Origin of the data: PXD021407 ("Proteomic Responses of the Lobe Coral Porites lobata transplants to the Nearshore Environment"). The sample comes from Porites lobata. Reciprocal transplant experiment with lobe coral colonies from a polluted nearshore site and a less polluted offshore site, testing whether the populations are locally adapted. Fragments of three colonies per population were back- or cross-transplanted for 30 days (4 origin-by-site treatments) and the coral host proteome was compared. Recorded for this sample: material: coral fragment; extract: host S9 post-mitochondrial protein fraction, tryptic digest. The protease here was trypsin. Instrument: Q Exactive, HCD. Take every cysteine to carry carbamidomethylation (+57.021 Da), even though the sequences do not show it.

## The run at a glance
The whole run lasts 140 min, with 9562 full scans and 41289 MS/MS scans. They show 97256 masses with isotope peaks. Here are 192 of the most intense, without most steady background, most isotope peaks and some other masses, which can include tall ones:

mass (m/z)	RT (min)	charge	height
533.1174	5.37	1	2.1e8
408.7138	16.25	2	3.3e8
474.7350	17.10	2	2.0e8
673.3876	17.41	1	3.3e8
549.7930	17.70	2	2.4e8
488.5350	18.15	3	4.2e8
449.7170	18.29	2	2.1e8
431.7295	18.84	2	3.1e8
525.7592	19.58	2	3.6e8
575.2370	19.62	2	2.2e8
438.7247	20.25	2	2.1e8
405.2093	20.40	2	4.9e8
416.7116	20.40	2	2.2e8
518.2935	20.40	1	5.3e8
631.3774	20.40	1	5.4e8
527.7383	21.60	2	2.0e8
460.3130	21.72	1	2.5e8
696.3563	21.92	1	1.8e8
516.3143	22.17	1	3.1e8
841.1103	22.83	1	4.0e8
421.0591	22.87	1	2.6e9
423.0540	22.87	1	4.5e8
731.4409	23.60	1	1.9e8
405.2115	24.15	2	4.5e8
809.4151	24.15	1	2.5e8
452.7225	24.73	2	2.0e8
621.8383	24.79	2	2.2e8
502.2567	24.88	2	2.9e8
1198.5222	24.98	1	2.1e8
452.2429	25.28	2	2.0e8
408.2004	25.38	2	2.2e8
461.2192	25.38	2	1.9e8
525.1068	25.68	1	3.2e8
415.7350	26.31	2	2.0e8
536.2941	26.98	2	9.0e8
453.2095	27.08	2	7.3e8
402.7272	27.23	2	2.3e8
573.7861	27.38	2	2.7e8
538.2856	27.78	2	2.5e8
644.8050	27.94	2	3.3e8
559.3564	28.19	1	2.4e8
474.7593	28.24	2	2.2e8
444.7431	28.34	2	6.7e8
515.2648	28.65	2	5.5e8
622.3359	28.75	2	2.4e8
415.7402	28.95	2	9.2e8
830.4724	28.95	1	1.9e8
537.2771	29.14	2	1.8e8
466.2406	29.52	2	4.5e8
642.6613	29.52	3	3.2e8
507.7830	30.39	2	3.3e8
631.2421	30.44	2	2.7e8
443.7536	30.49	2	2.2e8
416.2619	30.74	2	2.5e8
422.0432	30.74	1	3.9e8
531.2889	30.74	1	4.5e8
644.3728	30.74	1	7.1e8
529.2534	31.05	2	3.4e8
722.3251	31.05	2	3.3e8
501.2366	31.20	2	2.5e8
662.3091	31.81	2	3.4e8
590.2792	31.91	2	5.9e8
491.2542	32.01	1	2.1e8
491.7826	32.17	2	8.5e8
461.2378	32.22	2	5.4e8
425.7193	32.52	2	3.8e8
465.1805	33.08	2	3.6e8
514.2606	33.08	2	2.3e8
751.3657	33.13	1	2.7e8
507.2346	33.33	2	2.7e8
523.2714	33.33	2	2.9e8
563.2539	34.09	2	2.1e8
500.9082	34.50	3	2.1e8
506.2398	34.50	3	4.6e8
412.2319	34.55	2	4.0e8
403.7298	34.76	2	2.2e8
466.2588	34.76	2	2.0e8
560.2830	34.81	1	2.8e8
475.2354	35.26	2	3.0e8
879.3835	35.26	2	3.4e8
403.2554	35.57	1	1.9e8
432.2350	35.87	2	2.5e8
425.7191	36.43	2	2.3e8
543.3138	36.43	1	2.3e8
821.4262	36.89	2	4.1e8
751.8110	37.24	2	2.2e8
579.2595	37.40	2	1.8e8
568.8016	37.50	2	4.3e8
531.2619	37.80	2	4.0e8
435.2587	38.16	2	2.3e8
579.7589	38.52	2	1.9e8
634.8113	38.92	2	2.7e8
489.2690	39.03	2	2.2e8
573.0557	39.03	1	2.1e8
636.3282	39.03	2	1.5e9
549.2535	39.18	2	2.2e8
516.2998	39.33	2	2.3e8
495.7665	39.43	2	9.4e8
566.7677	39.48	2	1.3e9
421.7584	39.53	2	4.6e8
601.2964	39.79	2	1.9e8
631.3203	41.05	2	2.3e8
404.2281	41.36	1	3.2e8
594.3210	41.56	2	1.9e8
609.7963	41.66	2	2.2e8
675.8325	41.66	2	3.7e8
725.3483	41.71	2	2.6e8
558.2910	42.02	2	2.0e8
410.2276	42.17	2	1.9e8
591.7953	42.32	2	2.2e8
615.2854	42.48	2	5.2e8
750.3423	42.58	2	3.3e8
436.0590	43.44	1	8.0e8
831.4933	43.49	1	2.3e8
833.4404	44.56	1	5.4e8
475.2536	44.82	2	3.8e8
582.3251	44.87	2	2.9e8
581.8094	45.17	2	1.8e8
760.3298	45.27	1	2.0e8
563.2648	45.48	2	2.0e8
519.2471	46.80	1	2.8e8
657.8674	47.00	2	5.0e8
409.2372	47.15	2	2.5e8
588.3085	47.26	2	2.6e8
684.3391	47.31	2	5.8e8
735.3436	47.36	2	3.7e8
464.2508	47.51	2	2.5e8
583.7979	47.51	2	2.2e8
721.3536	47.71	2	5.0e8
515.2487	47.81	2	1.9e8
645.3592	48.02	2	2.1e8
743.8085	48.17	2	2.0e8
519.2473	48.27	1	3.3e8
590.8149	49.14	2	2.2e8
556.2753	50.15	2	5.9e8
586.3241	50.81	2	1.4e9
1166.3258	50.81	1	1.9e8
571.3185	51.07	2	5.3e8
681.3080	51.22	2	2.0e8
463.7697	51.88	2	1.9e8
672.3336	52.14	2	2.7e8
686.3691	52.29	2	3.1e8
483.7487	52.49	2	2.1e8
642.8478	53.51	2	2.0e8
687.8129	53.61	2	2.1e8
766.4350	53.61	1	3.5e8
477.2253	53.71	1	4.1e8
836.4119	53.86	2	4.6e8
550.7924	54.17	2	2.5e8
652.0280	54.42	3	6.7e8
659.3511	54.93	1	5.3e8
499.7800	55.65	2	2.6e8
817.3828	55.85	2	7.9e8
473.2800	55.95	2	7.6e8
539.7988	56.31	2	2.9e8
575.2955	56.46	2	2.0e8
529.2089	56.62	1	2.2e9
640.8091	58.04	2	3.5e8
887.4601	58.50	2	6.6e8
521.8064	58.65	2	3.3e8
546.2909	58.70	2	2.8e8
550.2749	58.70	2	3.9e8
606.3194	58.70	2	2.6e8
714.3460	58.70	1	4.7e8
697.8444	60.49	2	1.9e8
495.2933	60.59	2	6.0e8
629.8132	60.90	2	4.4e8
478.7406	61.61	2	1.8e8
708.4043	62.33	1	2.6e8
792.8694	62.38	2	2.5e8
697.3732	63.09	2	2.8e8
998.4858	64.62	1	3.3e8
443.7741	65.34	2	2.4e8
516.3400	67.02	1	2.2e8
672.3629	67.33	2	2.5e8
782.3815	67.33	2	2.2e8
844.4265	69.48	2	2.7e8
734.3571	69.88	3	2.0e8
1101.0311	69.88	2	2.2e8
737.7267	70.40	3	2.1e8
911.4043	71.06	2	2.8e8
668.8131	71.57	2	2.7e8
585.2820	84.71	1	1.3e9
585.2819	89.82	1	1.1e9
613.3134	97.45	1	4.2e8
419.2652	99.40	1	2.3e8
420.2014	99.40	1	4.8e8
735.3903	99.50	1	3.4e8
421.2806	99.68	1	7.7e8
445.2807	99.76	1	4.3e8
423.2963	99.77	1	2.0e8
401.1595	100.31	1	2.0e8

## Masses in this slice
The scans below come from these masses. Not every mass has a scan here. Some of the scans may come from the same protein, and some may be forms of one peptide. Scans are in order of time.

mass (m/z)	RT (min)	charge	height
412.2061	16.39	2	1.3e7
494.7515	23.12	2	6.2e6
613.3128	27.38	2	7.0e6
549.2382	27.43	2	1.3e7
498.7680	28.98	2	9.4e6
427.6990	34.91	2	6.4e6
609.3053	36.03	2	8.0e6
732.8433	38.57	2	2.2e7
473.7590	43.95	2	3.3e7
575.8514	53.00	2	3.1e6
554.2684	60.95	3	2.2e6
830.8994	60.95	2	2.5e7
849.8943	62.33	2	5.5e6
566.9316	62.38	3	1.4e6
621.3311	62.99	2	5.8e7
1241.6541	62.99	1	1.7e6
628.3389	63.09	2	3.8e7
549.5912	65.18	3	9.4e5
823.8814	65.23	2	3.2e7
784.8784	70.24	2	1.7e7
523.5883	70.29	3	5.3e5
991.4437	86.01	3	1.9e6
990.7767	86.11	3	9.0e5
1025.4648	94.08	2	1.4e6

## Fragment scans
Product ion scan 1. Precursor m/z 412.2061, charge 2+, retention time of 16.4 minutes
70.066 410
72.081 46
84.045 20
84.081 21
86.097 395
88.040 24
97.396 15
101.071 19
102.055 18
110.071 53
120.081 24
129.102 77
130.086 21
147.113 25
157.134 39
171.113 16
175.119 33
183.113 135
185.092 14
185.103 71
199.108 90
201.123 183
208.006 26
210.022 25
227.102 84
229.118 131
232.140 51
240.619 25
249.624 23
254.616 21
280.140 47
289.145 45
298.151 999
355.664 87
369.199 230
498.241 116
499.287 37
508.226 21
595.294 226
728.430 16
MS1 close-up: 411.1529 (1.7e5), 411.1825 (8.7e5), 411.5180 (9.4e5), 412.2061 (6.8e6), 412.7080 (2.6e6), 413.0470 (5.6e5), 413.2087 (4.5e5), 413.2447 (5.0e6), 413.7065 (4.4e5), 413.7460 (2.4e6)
Assignment: LDPEHGR
Estimated confidence: 95%
Protein: Coronin (PLOB_00017723, A0ABN8NI01)
Fragment annotation:
* 70.07 = imm(P)
* 84.05 = imm(E-H2O)
* 86.10 = imm(L/I)
* 88.04 = imm(D)
* 102.06 = imm(E)
* 110.07 = imm(H)
* 175.12 = y1
* 199.11 = int. PE-CO
* 201.12 = a2
* 227.10 = int. PE
* 229.12 = b2
* 232.14 = y2
* 240.62 = y4-H2O^2+
* 249.62 = y4^2+
* 289.15 = y5-H2O^2+
* 298.15 = y5^2+
* 355.66 = y6^2+
* 369.20 = y3
* 498.24 = y4
* 595.29 = y5

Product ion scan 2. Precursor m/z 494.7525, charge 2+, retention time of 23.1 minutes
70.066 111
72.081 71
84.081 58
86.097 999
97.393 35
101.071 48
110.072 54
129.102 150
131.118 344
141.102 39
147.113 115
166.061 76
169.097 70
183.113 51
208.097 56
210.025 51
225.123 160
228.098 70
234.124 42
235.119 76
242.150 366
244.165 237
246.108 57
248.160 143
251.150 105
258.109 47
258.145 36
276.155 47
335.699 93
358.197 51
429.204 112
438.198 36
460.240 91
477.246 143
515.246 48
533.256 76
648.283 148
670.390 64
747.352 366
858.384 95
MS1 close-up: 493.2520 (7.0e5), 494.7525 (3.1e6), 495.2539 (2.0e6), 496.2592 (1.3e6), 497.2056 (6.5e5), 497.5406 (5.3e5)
Assignment: LQVDEQEK
Estimated confidence: 99%
Protein: Coronin (PLOB_00017723, A0ABN8NI01)
Fragment annotation:
* 72.08 = imm(V)
* 84.08 = imm(K-NH3)
* 86.10 = imm(L/I)
* 101.07 = imm(Q)
* 129.10 = y1-H2O
* 147.11 = y1
* 225.12 = b2-NH3
* 242.15 = b2
* 258.11 = int. EQ
* 258.15 = y2-H2O
* 276.16 = y2
* 429.20 = y7-H2O^2+
* 515.25 = y4-H2O
* 533.26 = y4
* 648.28 = y5
* 747.35 = y6
* 858.38 = y7-NH3

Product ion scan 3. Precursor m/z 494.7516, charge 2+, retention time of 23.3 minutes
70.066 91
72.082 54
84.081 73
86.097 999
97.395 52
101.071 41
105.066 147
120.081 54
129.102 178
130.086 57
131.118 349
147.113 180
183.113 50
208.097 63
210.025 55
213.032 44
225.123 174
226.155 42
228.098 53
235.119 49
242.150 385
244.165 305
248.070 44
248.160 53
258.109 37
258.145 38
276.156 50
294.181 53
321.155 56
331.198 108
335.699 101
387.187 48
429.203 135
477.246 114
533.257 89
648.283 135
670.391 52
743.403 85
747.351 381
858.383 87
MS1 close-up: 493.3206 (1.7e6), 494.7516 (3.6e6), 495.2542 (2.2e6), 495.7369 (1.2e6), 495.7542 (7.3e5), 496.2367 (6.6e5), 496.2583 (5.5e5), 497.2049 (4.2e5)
The same precursor as scan 2 and at about the same time. The peaks in common include that scan's b2, y1, y2, y4, y5 and y6.
Assignment: LQVDEQEK
Estimated confidence: 99%
Protein: Coronin (PLOB_00017723, A0ABN8NI01)
Fragment annotation:
* 72.08 = imm(V)
* 84.08 = imm(K-NH3)
* 86.10 = imm(L/I)
* 101.07 = imm(Q)
* 129.10 = y1-H2O
* 130.09 = y1-NH3
* 147.11 = y1
* 225.12 = b2-NH3
* 242.15 = b2
* 258.11 = int. EQ
* 258.15 = y2-H2O
* 276.16 = y2
* 387.19 = y3-NH3
* 429.20 = y7-H2O^2+
* 533.26 = y4
* 648.28 = y5
* 747.35 = y6
* 858.38 = y7-NH3

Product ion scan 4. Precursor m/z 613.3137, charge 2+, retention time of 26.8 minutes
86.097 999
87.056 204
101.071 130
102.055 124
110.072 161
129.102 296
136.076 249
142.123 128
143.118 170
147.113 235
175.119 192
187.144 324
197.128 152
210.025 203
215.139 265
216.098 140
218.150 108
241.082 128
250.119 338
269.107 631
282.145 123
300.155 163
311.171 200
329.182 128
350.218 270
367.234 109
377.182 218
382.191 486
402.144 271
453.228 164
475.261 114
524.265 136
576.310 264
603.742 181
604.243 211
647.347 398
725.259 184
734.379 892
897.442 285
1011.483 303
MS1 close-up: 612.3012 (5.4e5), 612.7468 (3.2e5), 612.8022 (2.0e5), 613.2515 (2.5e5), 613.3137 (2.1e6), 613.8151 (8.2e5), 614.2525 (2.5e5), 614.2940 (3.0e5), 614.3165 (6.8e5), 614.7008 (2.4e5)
Assignment: LTNYSATTAQR
Estimated confidence: 99%
Protein: Coronin (PLOB_00017723, A0ABN8NI01)
Fragment annotation:
* 86.10 = imm(L/I)
* 87.06 = imm(N)
* 101.07 = imm(Q)
* 136.08 = imm(Y)
* 175.12 = y1
* 187.14 = a2
* 197.13 = b2-H2O
* 215.14 = b2
* 216.10 = int. TN
* 311.17 = b3-H2O
* 329.18 = b3
* 475.26 = y4
* 576.31 = y5
* 647.35 = y6
* 734.38 = y7
* 897.44 = y8
* 1011.48 = y9

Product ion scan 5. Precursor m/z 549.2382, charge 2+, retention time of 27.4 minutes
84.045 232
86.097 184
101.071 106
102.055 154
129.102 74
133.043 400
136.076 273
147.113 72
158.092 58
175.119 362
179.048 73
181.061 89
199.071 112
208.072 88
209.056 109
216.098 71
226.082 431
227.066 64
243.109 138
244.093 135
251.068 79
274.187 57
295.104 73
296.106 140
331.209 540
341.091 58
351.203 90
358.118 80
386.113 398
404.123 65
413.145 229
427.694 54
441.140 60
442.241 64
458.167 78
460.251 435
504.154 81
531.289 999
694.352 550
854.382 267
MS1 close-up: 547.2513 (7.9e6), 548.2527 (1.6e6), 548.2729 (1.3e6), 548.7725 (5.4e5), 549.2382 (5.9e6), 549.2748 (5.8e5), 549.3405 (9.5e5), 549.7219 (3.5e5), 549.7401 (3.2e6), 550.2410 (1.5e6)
Assignment: ENCYAEGVR
Estimated confidence: 99%
Protein: Coronin (PLOB_00017723, A0ABN8NI01)
Fragment annotation:
* 84.05 = imm(E-H2O)
* 102.06 = a1
* 133.04 = imm(C(cam))
* 136.08 = imm(Y)
* 158.09 = y1-NH3
* 175.12 = y1
* 216.10 = a2
* 226.08 = b2-H2O
* 227.07 = b2-NH3
* 244.09 = b2
* 274.19 = y2
* 331.21 = y3
* 386.11 = b3-H2O
* 404.12 = b3
* 427.69 = y7^2+
* 442.24 = y4-H2O
* 460.25 = y4
* 531.29 = y5
* 694.35 = y6
* 854.38 = y7

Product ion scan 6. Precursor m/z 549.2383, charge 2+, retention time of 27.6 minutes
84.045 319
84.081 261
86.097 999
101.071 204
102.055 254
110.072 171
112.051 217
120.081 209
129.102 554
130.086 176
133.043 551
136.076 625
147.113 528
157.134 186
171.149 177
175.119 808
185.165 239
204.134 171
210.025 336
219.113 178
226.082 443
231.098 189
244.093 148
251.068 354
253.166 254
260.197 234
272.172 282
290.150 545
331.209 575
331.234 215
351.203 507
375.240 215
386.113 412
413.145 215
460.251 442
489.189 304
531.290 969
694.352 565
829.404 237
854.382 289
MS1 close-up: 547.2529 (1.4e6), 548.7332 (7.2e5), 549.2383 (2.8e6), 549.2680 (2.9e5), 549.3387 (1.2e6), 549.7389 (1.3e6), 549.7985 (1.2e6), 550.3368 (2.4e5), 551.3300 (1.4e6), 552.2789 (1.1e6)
The same precursor as scan 5 and at about the same time. Recurring here: scan 5's b2, y1, y3, y4, y5, y6 and y7.
Assignment: ENCYAEGVR
Estimated confidence: 99%
Protein: Coronin (PLOB_00017723, A0ABN8NI01)
Fragment annotation:
* 84.05 = imm(E-H2O)
* 102.06 = a1
* 133.04 = imm(C(cam))
* 136.08 = imm(Y)
* 175.12 = y1
* 226.08 = b2-H2O
* 244.09 = b2
* 331.21 = y3
* 386.11 = b3-H2O
* 460.25 = y4
* 531.29 = y5
* 694.35 = y6
* 854.38 = y7

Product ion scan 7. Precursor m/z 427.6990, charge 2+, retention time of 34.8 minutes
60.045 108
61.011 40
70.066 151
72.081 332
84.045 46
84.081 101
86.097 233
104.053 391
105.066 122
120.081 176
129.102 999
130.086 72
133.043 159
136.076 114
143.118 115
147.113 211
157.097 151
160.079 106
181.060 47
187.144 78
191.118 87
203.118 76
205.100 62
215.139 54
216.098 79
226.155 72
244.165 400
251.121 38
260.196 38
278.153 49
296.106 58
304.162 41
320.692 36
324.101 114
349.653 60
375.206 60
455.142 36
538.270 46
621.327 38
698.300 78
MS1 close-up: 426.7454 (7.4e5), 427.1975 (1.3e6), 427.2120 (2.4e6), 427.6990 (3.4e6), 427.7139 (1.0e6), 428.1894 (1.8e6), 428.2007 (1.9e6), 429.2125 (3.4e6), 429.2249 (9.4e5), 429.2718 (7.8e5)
Assignment: GVCYMPK
Estimated confidence: 99%
Protein: Coronin (PLOB_00017723, A0ABN8NI01)
Fragment annotation:
* 70.07 = imm(P)
* 72.08 = imm(V)
* 84.08 = imm(K-NH3)
* 104.05 = imm(M)
* 129.10 = a2
* 130.09 = y1-NH3
* 133.04 = imm(C(cam))
* 136.08 = imm(Y)
* 147.11 = y1
* 157.10 = b2
* 226.16 = y2-H2O
* 244.17 = y2
* 296.11 = int. CY-CO
* 324.10 = int. CY
* 349.65 = y5^2+
* 375.21 = y3
* 455.14 = int. CYM
* 538.27 = y4
* 698.30 = y5

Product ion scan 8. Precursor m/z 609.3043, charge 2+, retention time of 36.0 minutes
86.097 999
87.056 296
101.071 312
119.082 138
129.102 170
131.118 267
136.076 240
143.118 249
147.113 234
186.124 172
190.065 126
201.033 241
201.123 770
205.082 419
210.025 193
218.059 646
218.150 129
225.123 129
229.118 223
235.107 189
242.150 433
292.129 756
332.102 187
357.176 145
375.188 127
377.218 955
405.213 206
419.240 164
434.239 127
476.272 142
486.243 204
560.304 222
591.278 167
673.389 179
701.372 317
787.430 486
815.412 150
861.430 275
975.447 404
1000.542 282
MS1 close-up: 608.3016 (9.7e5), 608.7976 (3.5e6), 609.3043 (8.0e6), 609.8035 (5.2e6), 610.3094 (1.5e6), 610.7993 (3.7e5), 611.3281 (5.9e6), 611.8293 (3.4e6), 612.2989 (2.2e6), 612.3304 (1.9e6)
Assignment: GCNVNINEVAK
Estimated confidence: 90%
Protein: Coronin (PLOB_00017723, A0ABN8NI01)
Fragment annotation:
* 86.10 = imm(L/I)
* 87.06 = imm(N)
* 129.10 = y1-H2O
* 147.11 = y1
* 190.07 = a2
* 201.12 = y2-NH3
* 218.06 = b2
* 218.15 = y2
* 332.10 = b3
* 357.18 = int. INE
* 560.30 = y5
* 673.39 = y6
* 787.43 = y7
* 1000.54 = y9

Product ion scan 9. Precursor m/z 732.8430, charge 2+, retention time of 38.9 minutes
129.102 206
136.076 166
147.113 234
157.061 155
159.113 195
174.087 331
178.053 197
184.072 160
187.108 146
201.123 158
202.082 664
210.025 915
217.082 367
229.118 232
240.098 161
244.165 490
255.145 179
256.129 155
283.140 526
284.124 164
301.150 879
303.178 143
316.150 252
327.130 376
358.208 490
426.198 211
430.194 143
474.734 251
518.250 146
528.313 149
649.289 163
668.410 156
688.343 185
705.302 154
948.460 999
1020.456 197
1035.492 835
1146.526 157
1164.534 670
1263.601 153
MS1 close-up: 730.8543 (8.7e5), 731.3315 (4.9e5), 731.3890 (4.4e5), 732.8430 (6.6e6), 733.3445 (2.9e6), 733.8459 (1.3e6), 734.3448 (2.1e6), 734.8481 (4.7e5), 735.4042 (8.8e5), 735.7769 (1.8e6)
Assignment: NSVESPYCAVNPK
Estimated confidence: 99%
Protein: Coronin (PLOB_00017723, A0ABN8NI01)
Fragment annotation:
* 129.10 = y1-H2O
* 136.08 = imm(Y)
* 147.11 = y1
* 159.11 = int. SV-CO
* 174.09 = a2
* 184.07 = b2-H2O
* 187.11 = int. SV
* 201.12 = int. VE-CO
* 202.08 = b2
* 217.08 = int. ES
* 229.12 = int. VE
* 244.17 = y2
* 283.14 = b3-H2O
* 284.12 = b3-NH3
* 301.15 = b3
* 316.15 = int. SVE
* 358.21 = y3
* 430.19 = b4
* 474.73 = y8^2+
* 518.25 = y9^2+
* 528.31 = y5
* 688.34 = y6
* 705.30 = int. PYCAVN
* 948.46 = y8
* 1035.49 = y9
* 1146.53 = y10-H2O
* 1164.53 = y10
* 1263.60 = y11

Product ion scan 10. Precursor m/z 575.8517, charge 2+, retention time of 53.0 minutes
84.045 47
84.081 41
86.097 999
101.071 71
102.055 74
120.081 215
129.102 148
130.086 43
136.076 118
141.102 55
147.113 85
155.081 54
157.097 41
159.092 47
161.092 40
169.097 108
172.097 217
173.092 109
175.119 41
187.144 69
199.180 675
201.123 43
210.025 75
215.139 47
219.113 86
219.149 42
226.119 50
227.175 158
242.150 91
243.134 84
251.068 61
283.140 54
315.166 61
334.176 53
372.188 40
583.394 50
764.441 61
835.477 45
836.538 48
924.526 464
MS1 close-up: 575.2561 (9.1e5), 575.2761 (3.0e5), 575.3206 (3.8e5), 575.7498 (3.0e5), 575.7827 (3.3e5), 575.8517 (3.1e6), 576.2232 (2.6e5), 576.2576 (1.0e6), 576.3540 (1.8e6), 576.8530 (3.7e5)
Assignment: LISLRPVGPGAA
Estimated confidence: 65%
Protein: Coronin (PLOB_00017723, A0ABN8NI01), if the peptide is right
Fragment annotation:
* 86.10 = imm(L/I)
* 129.10 = int. VG-CO
* 155.08 = int. GP
* 157.10 = int. VG
* 161.09 = y2
* 199.18 = a2
* 201.12 = int. IS
* 226.12 = int. PGA
* 227.18 = b2
* 283.14 = int. GPGA
* 315.17 = y4
* 372.19 = y5
* 583.39 = b5
* 836.54 = b8
* 924.53 = y10

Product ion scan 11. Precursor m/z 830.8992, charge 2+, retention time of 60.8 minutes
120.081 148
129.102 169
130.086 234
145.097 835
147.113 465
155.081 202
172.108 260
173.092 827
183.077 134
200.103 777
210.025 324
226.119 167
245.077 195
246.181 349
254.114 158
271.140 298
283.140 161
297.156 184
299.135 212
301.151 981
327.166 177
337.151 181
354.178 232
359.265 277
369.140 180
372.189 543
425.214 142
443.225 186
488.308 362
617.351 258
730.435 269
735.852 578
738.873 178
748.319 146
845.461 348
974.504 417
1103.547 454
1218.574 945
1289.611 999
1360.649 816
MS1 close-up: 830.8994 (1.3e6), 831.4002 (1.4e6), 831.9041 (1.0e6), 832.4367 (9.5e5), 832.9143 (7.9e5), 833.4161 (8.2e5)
Assignment: TAQAADEEDLEELVK
Estimated confidence: 99%
Protein: Coronin (PLOB_00017723, A0ABN8NI01)
Fragment annotation:
* 129.10 = y1-H2O
* 130.09 = y1-NH3
* 145.10 = a2
* 147.11 = y1
* 155.08 = b2-H2O
* 172.11 = int. AQ-CO
* 173.09 = b2
* 200.10 = int. AQ
* 245.08 = int. DE
* 246.18 = y2
* 271.14 = int. AQA
* 283.14 = b3-H2O
* 301.15 = b3
* 354.18 = b4-H2O
* 359.27 = y3
* 372.19 = b4
* 425.21 = b5-H2O
* 443.23 = b5
* 488.31 = y4
* 617.35 = y5
* 730.44 = y6
* 735.85 = y13-H2O^2+
* 845.46 = y7
* 974.50 = y8
* 1103.55 = y9
* 1218.57 = y10
* 1289.61 = y11
* 1360.65 = y12

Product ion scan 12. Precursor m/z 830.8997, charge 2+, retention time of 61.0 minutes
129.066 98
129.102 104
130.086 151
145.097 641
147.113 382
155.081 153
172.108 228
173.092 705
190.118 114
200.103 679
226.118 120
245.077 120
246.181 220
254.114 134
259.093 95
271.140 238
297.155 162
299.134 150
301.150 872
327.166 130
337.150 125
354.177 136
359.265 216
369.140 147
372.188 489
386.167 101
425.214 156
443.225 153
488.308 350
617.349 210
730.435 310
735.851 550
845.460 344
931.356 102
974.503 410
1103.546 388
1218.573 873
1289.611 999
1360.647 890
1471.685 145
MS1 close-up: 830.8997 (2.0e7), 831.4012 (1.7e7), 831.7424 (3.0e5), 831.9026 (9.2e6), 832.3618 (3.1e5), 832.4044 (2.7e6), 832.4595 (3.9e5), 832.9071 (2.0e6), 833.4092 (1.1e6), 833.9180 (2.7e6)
The same precursor as scan 11 and at about the same time. Shared peaks include that scan's y5, y6, y7, y8, y9, y10, y11 and y12.
Assignment: TAQAADEEDLEELVK
Estimated confidence: 99%
Protein: Coronin (PLOB_00017723, A0ABN8NI01)
Fragment annotation:
* 129.10 = y1-H2O
* 130.09 = y1-NH3
* 145.10 = a2
* 147.11 = y1
* 155.08 = b2-H2O
* 172.11 = int. AQ-CO
* 173.09 = b2
* 200.10 = int. AQ
* 245.08 = int. DE
* 246.18 = y2
* 259.09 = int. EE
* 271.14 = int. AQA
* 301.15 = b3
* 354.18 = b4-H2O
* 359.27 = y3
* 372.19 = b4
* 386.17 = int. QAAD
* 425.21 = b5-H2O
* 443.23 = b5
* 488.31 = y4
* 617.35 = y5
* 730.44 = y6
* 735.85 = y13-H2O^2+
* 845.46 = y7
* 931.36 = b9
* 974.50 = y8
* 1103.55 = y9
* 1218.57 = y10
* 1289.61 = y11
* 1360.65 = y12
* 1471.69 = y13-NH3

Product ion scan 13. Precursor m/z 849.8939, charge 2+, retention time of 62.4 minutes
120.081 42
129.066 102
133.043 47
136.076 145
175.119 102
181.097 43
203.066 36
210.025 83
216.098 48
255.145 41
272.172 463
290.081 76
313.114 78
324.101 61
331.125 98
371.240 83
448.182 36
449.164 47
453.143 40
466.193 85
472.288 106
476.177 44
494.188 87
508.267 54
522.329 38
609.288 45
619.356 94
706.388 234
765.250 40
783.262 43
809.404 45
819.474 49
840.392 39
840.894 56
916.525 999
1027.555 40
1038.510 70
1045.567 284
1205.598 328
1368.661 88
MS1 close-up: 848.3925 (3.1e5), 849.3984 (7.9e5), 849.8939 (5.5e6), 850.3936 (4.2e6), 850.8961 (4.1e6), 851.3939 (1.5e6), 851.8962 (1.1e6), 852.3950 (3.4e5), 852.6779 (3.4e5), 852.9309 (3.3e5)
Assignment: GASDYCEPISFTVPR
Estimated confidence: 99%
Protein: Coronin (PLOB_00017723, A0ABN8NI01)
Fragment annotation:
* 120.08 = imm(F)
* 129.07 = b2
* 133.04 = imm(C(cam))
* 136.08 = imm(Y)
* 175.12 = y1
* 203.07 = int. SD
* 216.10 = b3
* 255.15 = y2-NH3
* 272.17 = y2
* 290.08 = int. CE
* 313.11 = b4-H2O
* 324.10 = int. YC
* 331.13 = b4
* 371.24 = y3
* 453.14 = int. YCE
* 466.19 = a5
* 472.29 = y4
* 476.18 = b5-H2O
* 494.19 = b5
* 619.36 = y5
* 706.39 = y6
* 765.25 = b7-H2O
* 783.26 = b7
* 819.47 = y7
* 840.89 = precursor-H2O^2+
* 916.53 = y8
* 1027.56 = y9-H2O
* 1045.57 = y9
* 1205.60 = y10
* 1368.66 = y11

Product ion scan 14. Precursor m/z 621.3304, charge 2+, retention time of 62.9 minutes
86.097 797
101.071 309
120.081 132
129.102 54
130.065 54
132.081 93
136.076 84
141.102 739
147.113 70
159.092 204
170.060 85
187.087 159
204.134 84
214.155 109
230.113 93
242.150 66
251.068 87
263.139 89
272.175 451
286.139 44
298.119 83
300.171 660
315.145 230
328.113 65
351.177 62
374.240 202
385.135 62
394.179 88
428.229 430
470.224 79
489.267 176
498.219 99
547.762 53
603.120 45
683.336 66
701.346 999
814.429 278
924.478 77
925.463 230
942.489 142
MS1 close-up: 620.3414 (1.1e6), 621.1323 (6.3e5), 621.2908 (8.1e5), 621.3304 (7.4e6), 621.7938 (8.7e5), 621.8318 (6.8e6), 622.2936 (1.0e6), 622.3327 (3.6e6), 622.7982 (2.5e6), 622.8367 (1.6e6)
Assignment: IWQIPDDGLGK
Estimated confidence: 99%
Protein: Coronin (PLOB_00017723, A0ABN8NI01)
Fragment annotation:
* 86.10 = imm(L/I)
* 101.07 = imm(Q)
* 129.10 = y1-H2O
* 147.11 = y1
* 159.09 = imm(W)
* 204.13 = y2
* 214.16 = int. QI-CO
* 242.15 = int. QI
* 272.18 = a2
* 286.14 = int. DGL
* 300.17 = b2
* 315.15 = int. WQ
* 328.11 = int. PDD
* 351.18 = y7^2+
* 374.24 = y4
* 385.14 = int. PDDG
* 428.23 = b3
* 489.27 = y5
* 498.22 = int. PDDGL
* 683.34 = y7-H2O
* 701.35 = y7
* 814.43 = y8
* 924.48 = y9-H2O
* 925.46 = y9-NH3
* 942.49 = y9

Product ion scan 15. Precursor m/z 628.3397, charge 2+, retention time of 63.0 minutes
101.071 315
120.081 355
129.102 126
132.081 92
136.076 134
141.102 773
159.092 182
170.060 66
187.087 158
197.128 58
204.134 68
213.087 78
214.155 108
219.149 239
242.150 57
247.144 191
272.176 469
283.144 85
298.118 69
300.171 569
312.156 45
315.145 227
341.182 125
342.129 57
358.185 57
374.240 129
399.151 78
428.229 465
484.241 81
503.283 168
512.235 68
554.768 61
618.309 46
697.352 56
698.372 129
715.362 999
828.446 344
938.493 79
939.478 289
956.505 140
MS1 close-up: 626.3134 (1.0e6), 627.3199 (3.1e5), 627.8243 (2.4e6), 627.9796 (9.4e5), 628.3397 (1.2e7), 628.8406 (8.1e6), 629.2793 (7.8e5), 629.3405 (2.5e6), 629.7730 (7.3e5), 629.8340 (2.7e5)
Assignment: unidentified

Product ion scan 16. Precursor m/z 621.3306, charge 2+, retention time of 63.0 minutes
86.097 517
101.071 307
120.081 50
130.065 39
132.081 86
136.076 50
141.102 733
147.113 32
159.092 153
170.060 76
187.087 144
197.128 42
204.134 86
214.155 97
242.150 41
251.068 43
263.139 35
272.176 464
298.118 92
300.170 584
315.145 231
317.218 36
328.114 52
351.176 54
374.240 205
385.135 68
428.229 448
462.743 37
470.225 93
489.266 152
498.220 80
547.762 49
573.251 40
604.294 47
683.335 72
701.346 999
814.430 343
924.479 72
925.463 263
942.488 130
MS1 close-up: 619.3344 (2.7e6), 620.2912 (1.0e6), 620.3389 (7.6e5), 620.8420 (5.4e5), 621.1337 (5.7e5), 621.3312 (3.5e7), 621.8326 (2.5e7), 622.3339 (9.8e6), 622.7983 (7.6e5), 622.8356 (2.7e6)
Same precursor as scan 14 and at about the same time. The peaks in common include scan 14's y1, y2, y4, y5, y7, y7^2+, y8 and y9.
Assignment: IWQIPDDGLGK
Estimated confidence: 99%
Protein: Coronin (PLOB_00017723, A0ABN8NI01)
Fragment annotation:
* 86.10 = imm(L/I)
* 101.07 = imm(Q)
* 147.11 = y1
* 159.09 = imm(W)
* 204.13 = y2
* 214.16 = int. QI-CO
* 242.15 = int. QI
* 272.18 = a2
* 300.17 = b2
* 315.15 = int. WQ
* 317.22 = y3
* 328.11 = int. PDD
* 351.18 = y7^2+
* 374.24 = y4
* 385.14 = int. PDDG
* 428.23 = b3
* 462.74 = y9-H2O^2+
* 489.27 = y5
* 498.22 = int. PDDGL
* 604.29 = y6
* 683.34 = y7-H2O
* 701.35 = y7
* 814.43 = y8
* 924.48 = y9-H2O
* 925.46 = y9-NH3
* 942.49 = y9

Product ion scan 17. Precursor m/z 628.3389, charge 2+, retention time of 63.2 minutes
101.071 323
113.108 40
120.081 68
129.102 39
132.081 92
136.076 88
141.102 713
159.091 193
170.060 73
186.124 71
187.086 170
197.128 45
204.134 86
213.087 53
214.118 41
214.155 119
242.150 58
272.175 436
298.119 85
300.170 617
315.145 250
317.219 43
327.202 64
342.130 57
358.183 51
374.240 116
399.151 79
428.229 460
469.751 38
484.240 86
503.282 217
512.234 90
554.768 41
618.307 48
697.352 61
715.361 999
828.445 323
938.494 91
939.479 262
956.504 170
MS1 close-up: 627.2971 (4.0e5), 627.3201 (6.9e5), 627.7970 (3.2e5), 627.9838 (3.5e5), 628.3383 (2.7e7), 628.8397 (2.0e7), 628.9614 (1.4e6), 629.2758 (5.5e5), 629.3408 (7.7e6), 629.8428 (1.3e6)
Assignment: unknown

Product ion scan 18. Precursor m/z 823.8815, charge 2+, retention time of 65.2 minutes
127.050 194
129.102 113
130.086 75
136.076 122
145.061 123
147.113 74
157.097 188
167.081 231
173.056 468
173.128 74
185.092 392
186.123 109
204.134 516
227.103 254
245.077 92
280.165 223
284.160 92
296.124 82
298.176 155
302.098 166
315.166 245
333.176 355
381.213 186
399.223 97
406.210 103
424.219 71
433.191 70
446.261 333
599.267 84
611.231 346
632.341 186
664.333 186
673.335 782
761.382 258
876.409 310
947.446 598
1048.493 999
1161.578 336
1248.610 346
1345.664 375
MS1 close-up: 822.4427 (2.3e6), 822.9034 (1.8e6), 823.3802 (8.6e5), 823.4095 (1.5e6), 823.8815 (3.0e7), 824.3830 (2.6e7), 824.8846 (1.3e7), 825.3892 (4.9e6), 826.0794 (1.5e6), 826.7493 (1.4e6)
Assignment: GDEPSLTADEWLEGK
Estimated confidence: 99%
Protein: Coronin (PLOB_00017723, A0ABN8NI01)
Fragment annotation:
* 129.10 = y1-H2O
* 130.09 = y1-NH3
* 145.06 = a2
* 147.11 = y1
* 157.10 = int. PS-CO
* 167.08 = int. PS-H2O
* 173.06 = b2
* 185.09 = int. PS
* 186.12 = y2-H2O
* 204.13 = y2
* 227.10 = int. EP
* 245.08 = int. DE
* 280.17 = int. PSL-H2O
* 298.18 = int. PSL
* 302.10 = b3
* 315.17 = y3-H2O
* 333.18 = y3
* 399.22 = int. PSLT
* 446.26 = y4
* 599.27 = b6
* 632.34 = y5
* 664.33 = y12-H2O^2+
* 673.34 = y12^2+
* 761.38 = y6
* 876.41 = y7
* 947.45 = y8
* 1048.49 = y9
* 1161.58 = y10
* 1248.61 = y11
* 1345.66 = y12

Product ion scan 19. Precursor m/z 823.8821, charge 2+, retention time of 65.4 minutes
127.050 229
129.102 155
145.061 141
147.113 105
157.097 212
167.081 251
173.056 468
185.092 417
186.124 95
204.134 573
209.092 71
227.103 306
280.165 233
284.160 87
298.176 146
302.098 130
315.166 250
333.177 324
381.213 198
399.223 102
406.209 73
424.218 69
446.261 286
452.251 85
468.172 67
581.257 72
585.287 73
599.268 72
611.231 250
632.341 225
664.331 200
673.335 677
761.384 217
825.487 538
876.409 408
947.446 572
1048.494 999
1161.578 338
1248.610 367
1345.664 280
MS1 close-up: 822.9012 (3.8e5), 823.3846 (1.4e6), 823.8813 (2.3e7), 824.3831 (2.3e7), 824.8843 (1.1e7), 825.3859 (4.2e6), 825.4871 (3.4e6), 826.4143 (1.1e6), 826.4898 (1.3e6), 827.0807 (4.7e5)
The same precursor as scan 18 and at about the same time. The peaks in common include that scan's y6, y7, y8, y9, y10, y11, y12 and y12^2+.
Assignment: GDEPSLTADEWLEGK
Estimated confidence: 99%
Protein: Coronin (PLOB_00017723, A0ABN8NI01)
Fragment annotation:
* 129.10 = y1-H2O
* 145.06 = a2
* 147.11 = y1
* 157.10 = int. PS-CO
* 167.08 = int. PS-H2O
* 173.06 = b2
* 185.09 = int. PS
* 186.12 = y2-H2O
* 204.13 = y2
* 209.09 = int. EP-H2O
* 227.10 = int. EP
* 280.17 = int. PSL-H2O
* 298.18 = int. PSL
* 302.10 = b3
* 315.17 = y3-H2O
* 333.18 = y3
* 399.22 = int. PSLT
* 446.26 = y4
* 468.17 = b5-H2O
* 581.26 = b6-H2O
* 585.29 = int. PSLTAD
* 599.27 = b6
* 632.34 = y5
* 664.33 = y12-H2O^2+
* 673.34 = y12^2+
* 761.38 = y6
* 876.41 = y7
* 947.45 = y8
* 1048.49 = y9
* 1161.58 = y10
* 1248.61 = y11
* 1345.66 = y12

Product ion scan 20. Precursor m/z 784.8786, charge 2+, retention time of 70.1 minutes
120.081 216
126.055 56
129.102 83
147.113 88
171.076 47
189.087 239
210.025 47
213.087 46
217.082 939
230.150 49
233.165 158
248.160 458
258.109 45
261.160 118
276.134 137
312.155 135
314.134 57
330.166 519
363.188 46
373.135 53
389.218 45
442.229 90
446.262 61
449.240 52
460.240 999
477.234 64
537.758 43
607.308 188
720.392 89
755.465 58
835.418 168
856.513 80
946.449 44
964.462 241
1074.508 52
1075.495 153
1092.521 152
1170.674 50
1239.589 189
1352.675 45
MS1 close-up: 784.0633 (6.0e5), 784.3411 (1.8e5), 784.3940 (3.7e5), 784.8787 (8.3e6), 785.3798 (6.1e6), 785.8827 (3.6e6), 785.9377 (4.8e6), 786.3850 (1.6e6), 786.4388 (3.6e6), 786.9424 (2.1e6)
Assignment: SELFQEDLFPDTK
Estimated confidence: 99%
Protein: Coronin (PLOB_00017723, A0ABN8NI01)
Fragment annotation:
* 120.08 = imm(F)
* 129.10 = y1-H2O
* 147.11 = y1
* 189.09 = a2
* 213.09 = int. PD
* 217.08 = b2
* 230.15 = y2-H2O
* 233.17 = int. LF-CO
* 248.16 = y2
* 258.11 = int. QE
* 261.16 = int. LF
* 276.13 = int. FQ
* 312.16 = b3-H2O
* 314.13 = int. PDT
* 330.17 = b3
* 363.19 = y3
* 373.14 = int. QED
* 389.22 = int. LFQ
* 442.23 = y4-H2O
* 449.24 = a4
* 460.24 = y4
* 477.23 = b4
* 537.76 = y9-H2O^2+
* 607.31 = y5
* 720.39 = y6
* 835.42 = y7
* 946.45 = y8-H2O
* 964.46 = y8
* 1074.51 = y9-H2O
* 1075.50 = y9-NH3
* 1092.52 = y9
* 1239.59 = y10
* 1352.68 = y11

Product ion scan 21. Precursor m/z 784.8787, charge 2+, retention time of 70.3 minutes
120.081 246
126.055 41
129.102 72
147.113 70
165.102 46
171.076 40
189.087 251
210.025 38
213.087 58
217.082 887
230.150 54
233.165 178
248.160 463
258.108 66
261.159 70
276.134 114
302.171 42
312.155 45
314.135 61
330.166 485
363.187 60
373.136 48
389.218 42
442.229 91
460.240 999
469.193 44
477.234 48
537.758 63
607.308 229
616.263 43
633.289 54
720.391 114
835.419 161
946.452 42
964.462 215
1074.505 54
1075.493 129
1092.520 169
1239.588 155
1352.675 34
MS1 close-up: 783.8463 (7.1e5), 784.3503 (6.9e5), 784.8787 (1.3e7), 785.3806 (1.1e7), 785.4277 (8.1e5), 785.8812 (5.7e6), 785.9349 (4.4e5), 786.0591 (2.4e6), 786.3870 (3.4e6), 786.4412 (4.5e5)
The same precursor as scan 20 and at about the same time. The peaks in common include scan 20's y4, y5, y6, y7, y8, y9, y10 and y11.
Assignment: SELFQEDLFPDTK
Estimated confidence: 99%
Protein: Coronin (PLOB_00017723, A0ABN8NI01)
Fragment annotation:
* 120.08 = imm(F)
* 129.10 = y1-H2O
* 147.11 = y1
* 189.09 = a2
* 213.09 = int. PD
* 217.08 = b2
* 230.15 = y2-H2O
* 233.17 = int. LF-CO
* 248.16 = y2
* 258.11 = int. QE
* 261.16 = int. LF
* 276.13 = int. FQ
* 302.17 = a3
* 312.16 = b3-H2O
* 314.14 = int. PDT
* 330.17 = b3
* 363.19 = y3
* 373.14 = int. QED
* 389.22 = int. LFQ
* 442.23 = y4-H2O
* 460.24 = y4
* 477.23 = b4
* 537.76 = y9-H2O^2+
* 607.31 = y5
* 720.39 = y6
* 835.42 = y7
* 946.45 = y8-H2O
* 964.46 = y8
* 1074.51 = y9-H2O
* 1075.49 = y9-NH3
* 1092.52 = y9
* 1239.59 = y10
* 1352.68 = y11

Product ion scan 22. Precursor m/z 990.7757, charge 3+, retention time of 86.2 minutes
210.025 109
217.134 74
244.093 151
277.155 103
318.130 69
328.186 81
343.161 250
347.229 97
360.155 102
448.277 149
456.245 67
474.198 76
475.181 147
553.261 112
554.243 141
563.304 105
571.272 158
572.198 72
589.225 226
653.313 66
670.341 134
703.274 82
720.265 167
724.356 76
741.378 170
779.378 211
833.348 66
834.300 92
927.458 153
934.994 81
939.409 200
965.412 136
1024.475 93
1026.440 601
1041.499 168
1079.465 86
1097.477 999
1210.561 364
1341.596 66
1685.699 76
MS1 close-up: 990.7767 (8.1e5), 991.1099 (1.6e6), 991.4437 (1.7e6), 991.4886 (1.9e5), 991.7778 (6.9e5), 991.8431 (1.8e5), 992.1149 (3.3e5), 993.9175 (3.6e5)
Assignment: QDVLDVAWNPFDDNMIASCSEDTTVK
Estimated confidence: 99%
Protein: Coronin (PLOB_00017723, A0ABN8NI01)
Fragment annotation:
* 244.09 = b2
* 318.13 = int. DTT
* 328.19 = int. DVL
* 343.16 = b3
* 347.23 = y3
* 360.16 = int. PFD
* 448.28 = y4
* 456.25 = b4
* 474.20 = int. NPFD
* 475.18 = int. PFDD
* 553.26 = b5-H2O
* 554.24 = b5-NH3
* 563.30 = y5
* 571.27 = b5
* 589.23 = int. PFDDN
* 653.31 = b6-NH3
* 670.34 = b6
* 720.27 = int. PFDDNM
* 724.36 = b7-NH3
* 741.38 = b7
* 779.38 = y7
* 927.46 = b8
* 939.41 = y8
* 965.41 = y17^2+
* 1024.48 = b9-NH3
* 1026.44 = y9
* 1041.50 = b9
* 1079.47 = y10-H2O
* 1097.48 = y10
* 1210.56 = y11
* 1341.60 = y12
* 1685.70 = y15

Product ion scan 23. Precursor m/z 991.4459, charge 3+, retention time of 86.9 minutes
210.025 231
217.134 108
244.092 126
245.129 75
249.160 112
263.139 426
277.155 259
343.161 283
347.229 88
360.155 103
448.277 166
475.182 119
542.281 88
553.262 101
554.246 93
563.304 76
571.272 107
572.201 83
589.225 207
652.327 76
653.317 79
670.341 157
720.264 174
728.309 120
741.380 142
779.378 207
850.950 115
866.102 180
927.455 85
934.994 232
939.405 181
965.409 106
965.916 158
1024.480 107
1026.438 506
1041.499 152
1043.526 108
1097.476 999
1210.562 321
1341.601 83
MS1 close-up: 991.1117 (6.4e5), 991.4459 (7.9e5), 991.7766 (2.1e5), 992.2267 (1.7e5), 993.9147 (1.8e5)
Assignment: QDVLDVAWNPFDDNMIASCSEDTTVK picked at isotope +2
Estimated confidence: 99%
Protein: Coronin (PLOB_00017723, A0ABN8NI01)
Fragment annotation:
* 217.13 = int. PF-CO
* 244.09 = b2
* 245.13 = int. PF
* 343.16 = b3
* 347.23 = y3
* 360.16 = int. PFD
* 448.28 = y4
* 475.18 = int. PFDD
* 553.26 = b5-H2O
* 554.25 = b5-NH3
* 563.30 = y5
* 571.27 = b5
* 589.23 = int. PFDDN
* 652.33 = b6-H2O
* 653.32 = b6-NH3
* 670.34 = b6
* 720.26 = int. PFDDNM
* 741.38 = b7
* 779.38 = y7
* 927.46 = b8
* 939.41 = y8
* 965.41 = y17^2+
* 965.92 = y17^2+ iso1
* 1024.48 = b9-NH3
* 1026.44 = y9
* 1041.50 = b9
* 1097.48 = y10
* 1210.56 = y11
* 1341.60 = y12

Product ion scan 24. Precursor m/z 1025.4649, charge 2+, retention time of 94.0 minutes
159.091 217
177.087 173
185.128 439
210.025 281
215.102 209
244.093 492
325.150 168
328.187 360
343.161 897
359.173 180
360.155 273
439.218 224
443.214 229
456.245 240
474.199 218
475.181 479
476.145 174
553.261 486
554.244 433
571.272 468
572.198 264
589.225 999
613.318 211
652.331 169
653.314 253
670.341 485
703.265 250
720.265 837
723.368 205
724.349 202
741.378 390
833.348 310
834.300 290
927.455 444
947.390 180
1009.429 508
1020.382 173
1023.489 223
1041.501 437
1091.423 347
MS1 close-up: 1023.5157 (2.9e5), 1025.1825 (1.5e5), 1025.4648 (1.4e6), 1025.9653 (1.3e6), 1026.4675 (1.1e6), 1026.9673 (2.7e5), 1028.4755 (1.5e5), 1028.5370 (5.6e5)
Compared with scan 22, the neutral mass is about 920.39 Da lighter. Shared peaks include scan 22's b2, b3, b4, b5, b6, b7, b8 and b9. Moved by the same mass: that scan's y10 to 177.09 (y2 here).
Assignment: QDVLDVAWNPFDDNMIAS
Estimated confidence: 99%
Protein: Coronin (PLOB_00017723, A0ABN8NI01)
Fragment annotation:
* 159.09 = imm(W)
* 177.09 = y2
* 185.13 = int. IA
* 215.10 = int. DV
* 244.09 = b2
* 325.15 = b3-H2O
* 328.19 = int. DVL
* 343.16 = b3
* 359.17 = int. NPF
* 360.16 = int. PFD
* 439.22 = b4-NH3
* 443.21 = int. DVLD
* 456.25 = b4
* 474.20 = int. NPFD
* 475.18 = int. PFDD
* 476.15 = int. DDNM
* 553.26 = b5-H2O
* 554.24 = b5-NH3
* 571.27 = b5
* 589.23 = int. PFDDN
* 652.33 = b6-H2O
* 653.31 = b6-NH3
* 670.34 = b6
* 720.27 = int. PFDDNM
* 723.37 = b7-H2O
* 724.35 = b7-NH3
* 741.38 = b7
* 927.46 = b8
* 1009.43 = y9
* 1023.49 = b9-H2O
* 1041.50 = b9

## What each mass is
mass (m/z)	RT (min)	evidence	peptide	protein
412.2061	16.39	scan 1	LDPEHGR	Coronin (A0ABN8NI01)
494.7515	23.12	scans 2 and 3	LQVDEQEK	Coronin (A0ABN8NI01)
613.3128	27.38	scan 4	LTNYSATTAQR	Coronin (A0ABN8NI01)
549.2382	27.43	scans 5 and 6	ENCYAEGVR	Coronin (A0ABN8NI01)
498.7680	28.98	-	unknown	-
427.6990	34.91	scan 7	GVCYMPK	Coronin (A0ABN8NI01)
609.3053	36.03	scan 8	GCNVNINEVAK	Coronin (A0ABN8NI01)
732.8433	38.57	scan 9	NSVESPYCAVNPK	Coronin (A0ABN8NI01)
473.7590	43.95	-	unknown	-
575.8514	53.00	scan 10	LISLRPVGPGAA (uncertain)	Coronin (A0ABN8NI01), if the peptide is right
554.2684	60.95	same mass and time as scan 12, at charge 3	TAQAADEEDLEELVK	Coronin (A0ABN8NI01)
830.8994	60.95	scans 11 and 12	TAQAADEEDLEELVK	Coronin (A0ABN8NI01)
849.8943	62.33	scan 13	GASDYCEPISFTVPR	Coronin (A0ABN8NI01)
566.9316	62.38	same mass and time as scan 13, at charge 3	GASDYCEPISFTVPR	Coronin (A0ABN8NI01)
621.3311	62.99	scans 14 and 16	IWQIPDDGLGK	Coronin (A0ABN8NI01)
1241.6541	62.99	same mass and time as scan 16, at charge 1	IWQIPDDGLGK	Coronin (A0ABN8NI01)
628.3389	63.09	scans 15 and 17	unknown	-
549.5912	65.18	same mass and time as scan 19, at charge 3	GDEPSLTADEWLEGK	Coronin (A0ABN8NI01)
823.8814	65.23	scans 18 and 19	GDEPSLTADEWLEGK	Coronin (A0ABN8NI01)
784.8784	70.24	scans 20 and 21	SELFQEDLFPDTK	Coronin (A0ABN8NI01)
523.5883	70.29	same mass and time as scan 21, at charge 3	SELFQEDLFPDTK	Coronin (A0ABN8NI01)
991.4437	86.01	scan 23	QDVLDVAWNPFDDNMIASCSEDTTVK picked at isotope +2	Coronin (A0ABN8NI01)
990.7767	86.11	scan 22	QDVLDVAWNPFDDNMIASCSEDTTVK	Coronin (A0ABN8NI01)
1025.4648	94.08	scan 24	QDVLDVAWNPFDDNMIAS	Coronin (A0ABN8NI01)

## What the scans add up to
- Scans 1, 2, 3, 4, 5, 6, 7, 8, 9, 11, 12, 13, 14, 16, 18, 19, 20, 21, 22, 23 and 24: 14 peptides of Coronin (PLOB_00017723, A0ABN8NI01). These scans cover residues 21-29, 33-45, 70-76, 82-118, 308-325, 327-337, 345-359, 361-388, 426-440 and 444-451 of its 463 residues. Scan 10 may belong here too.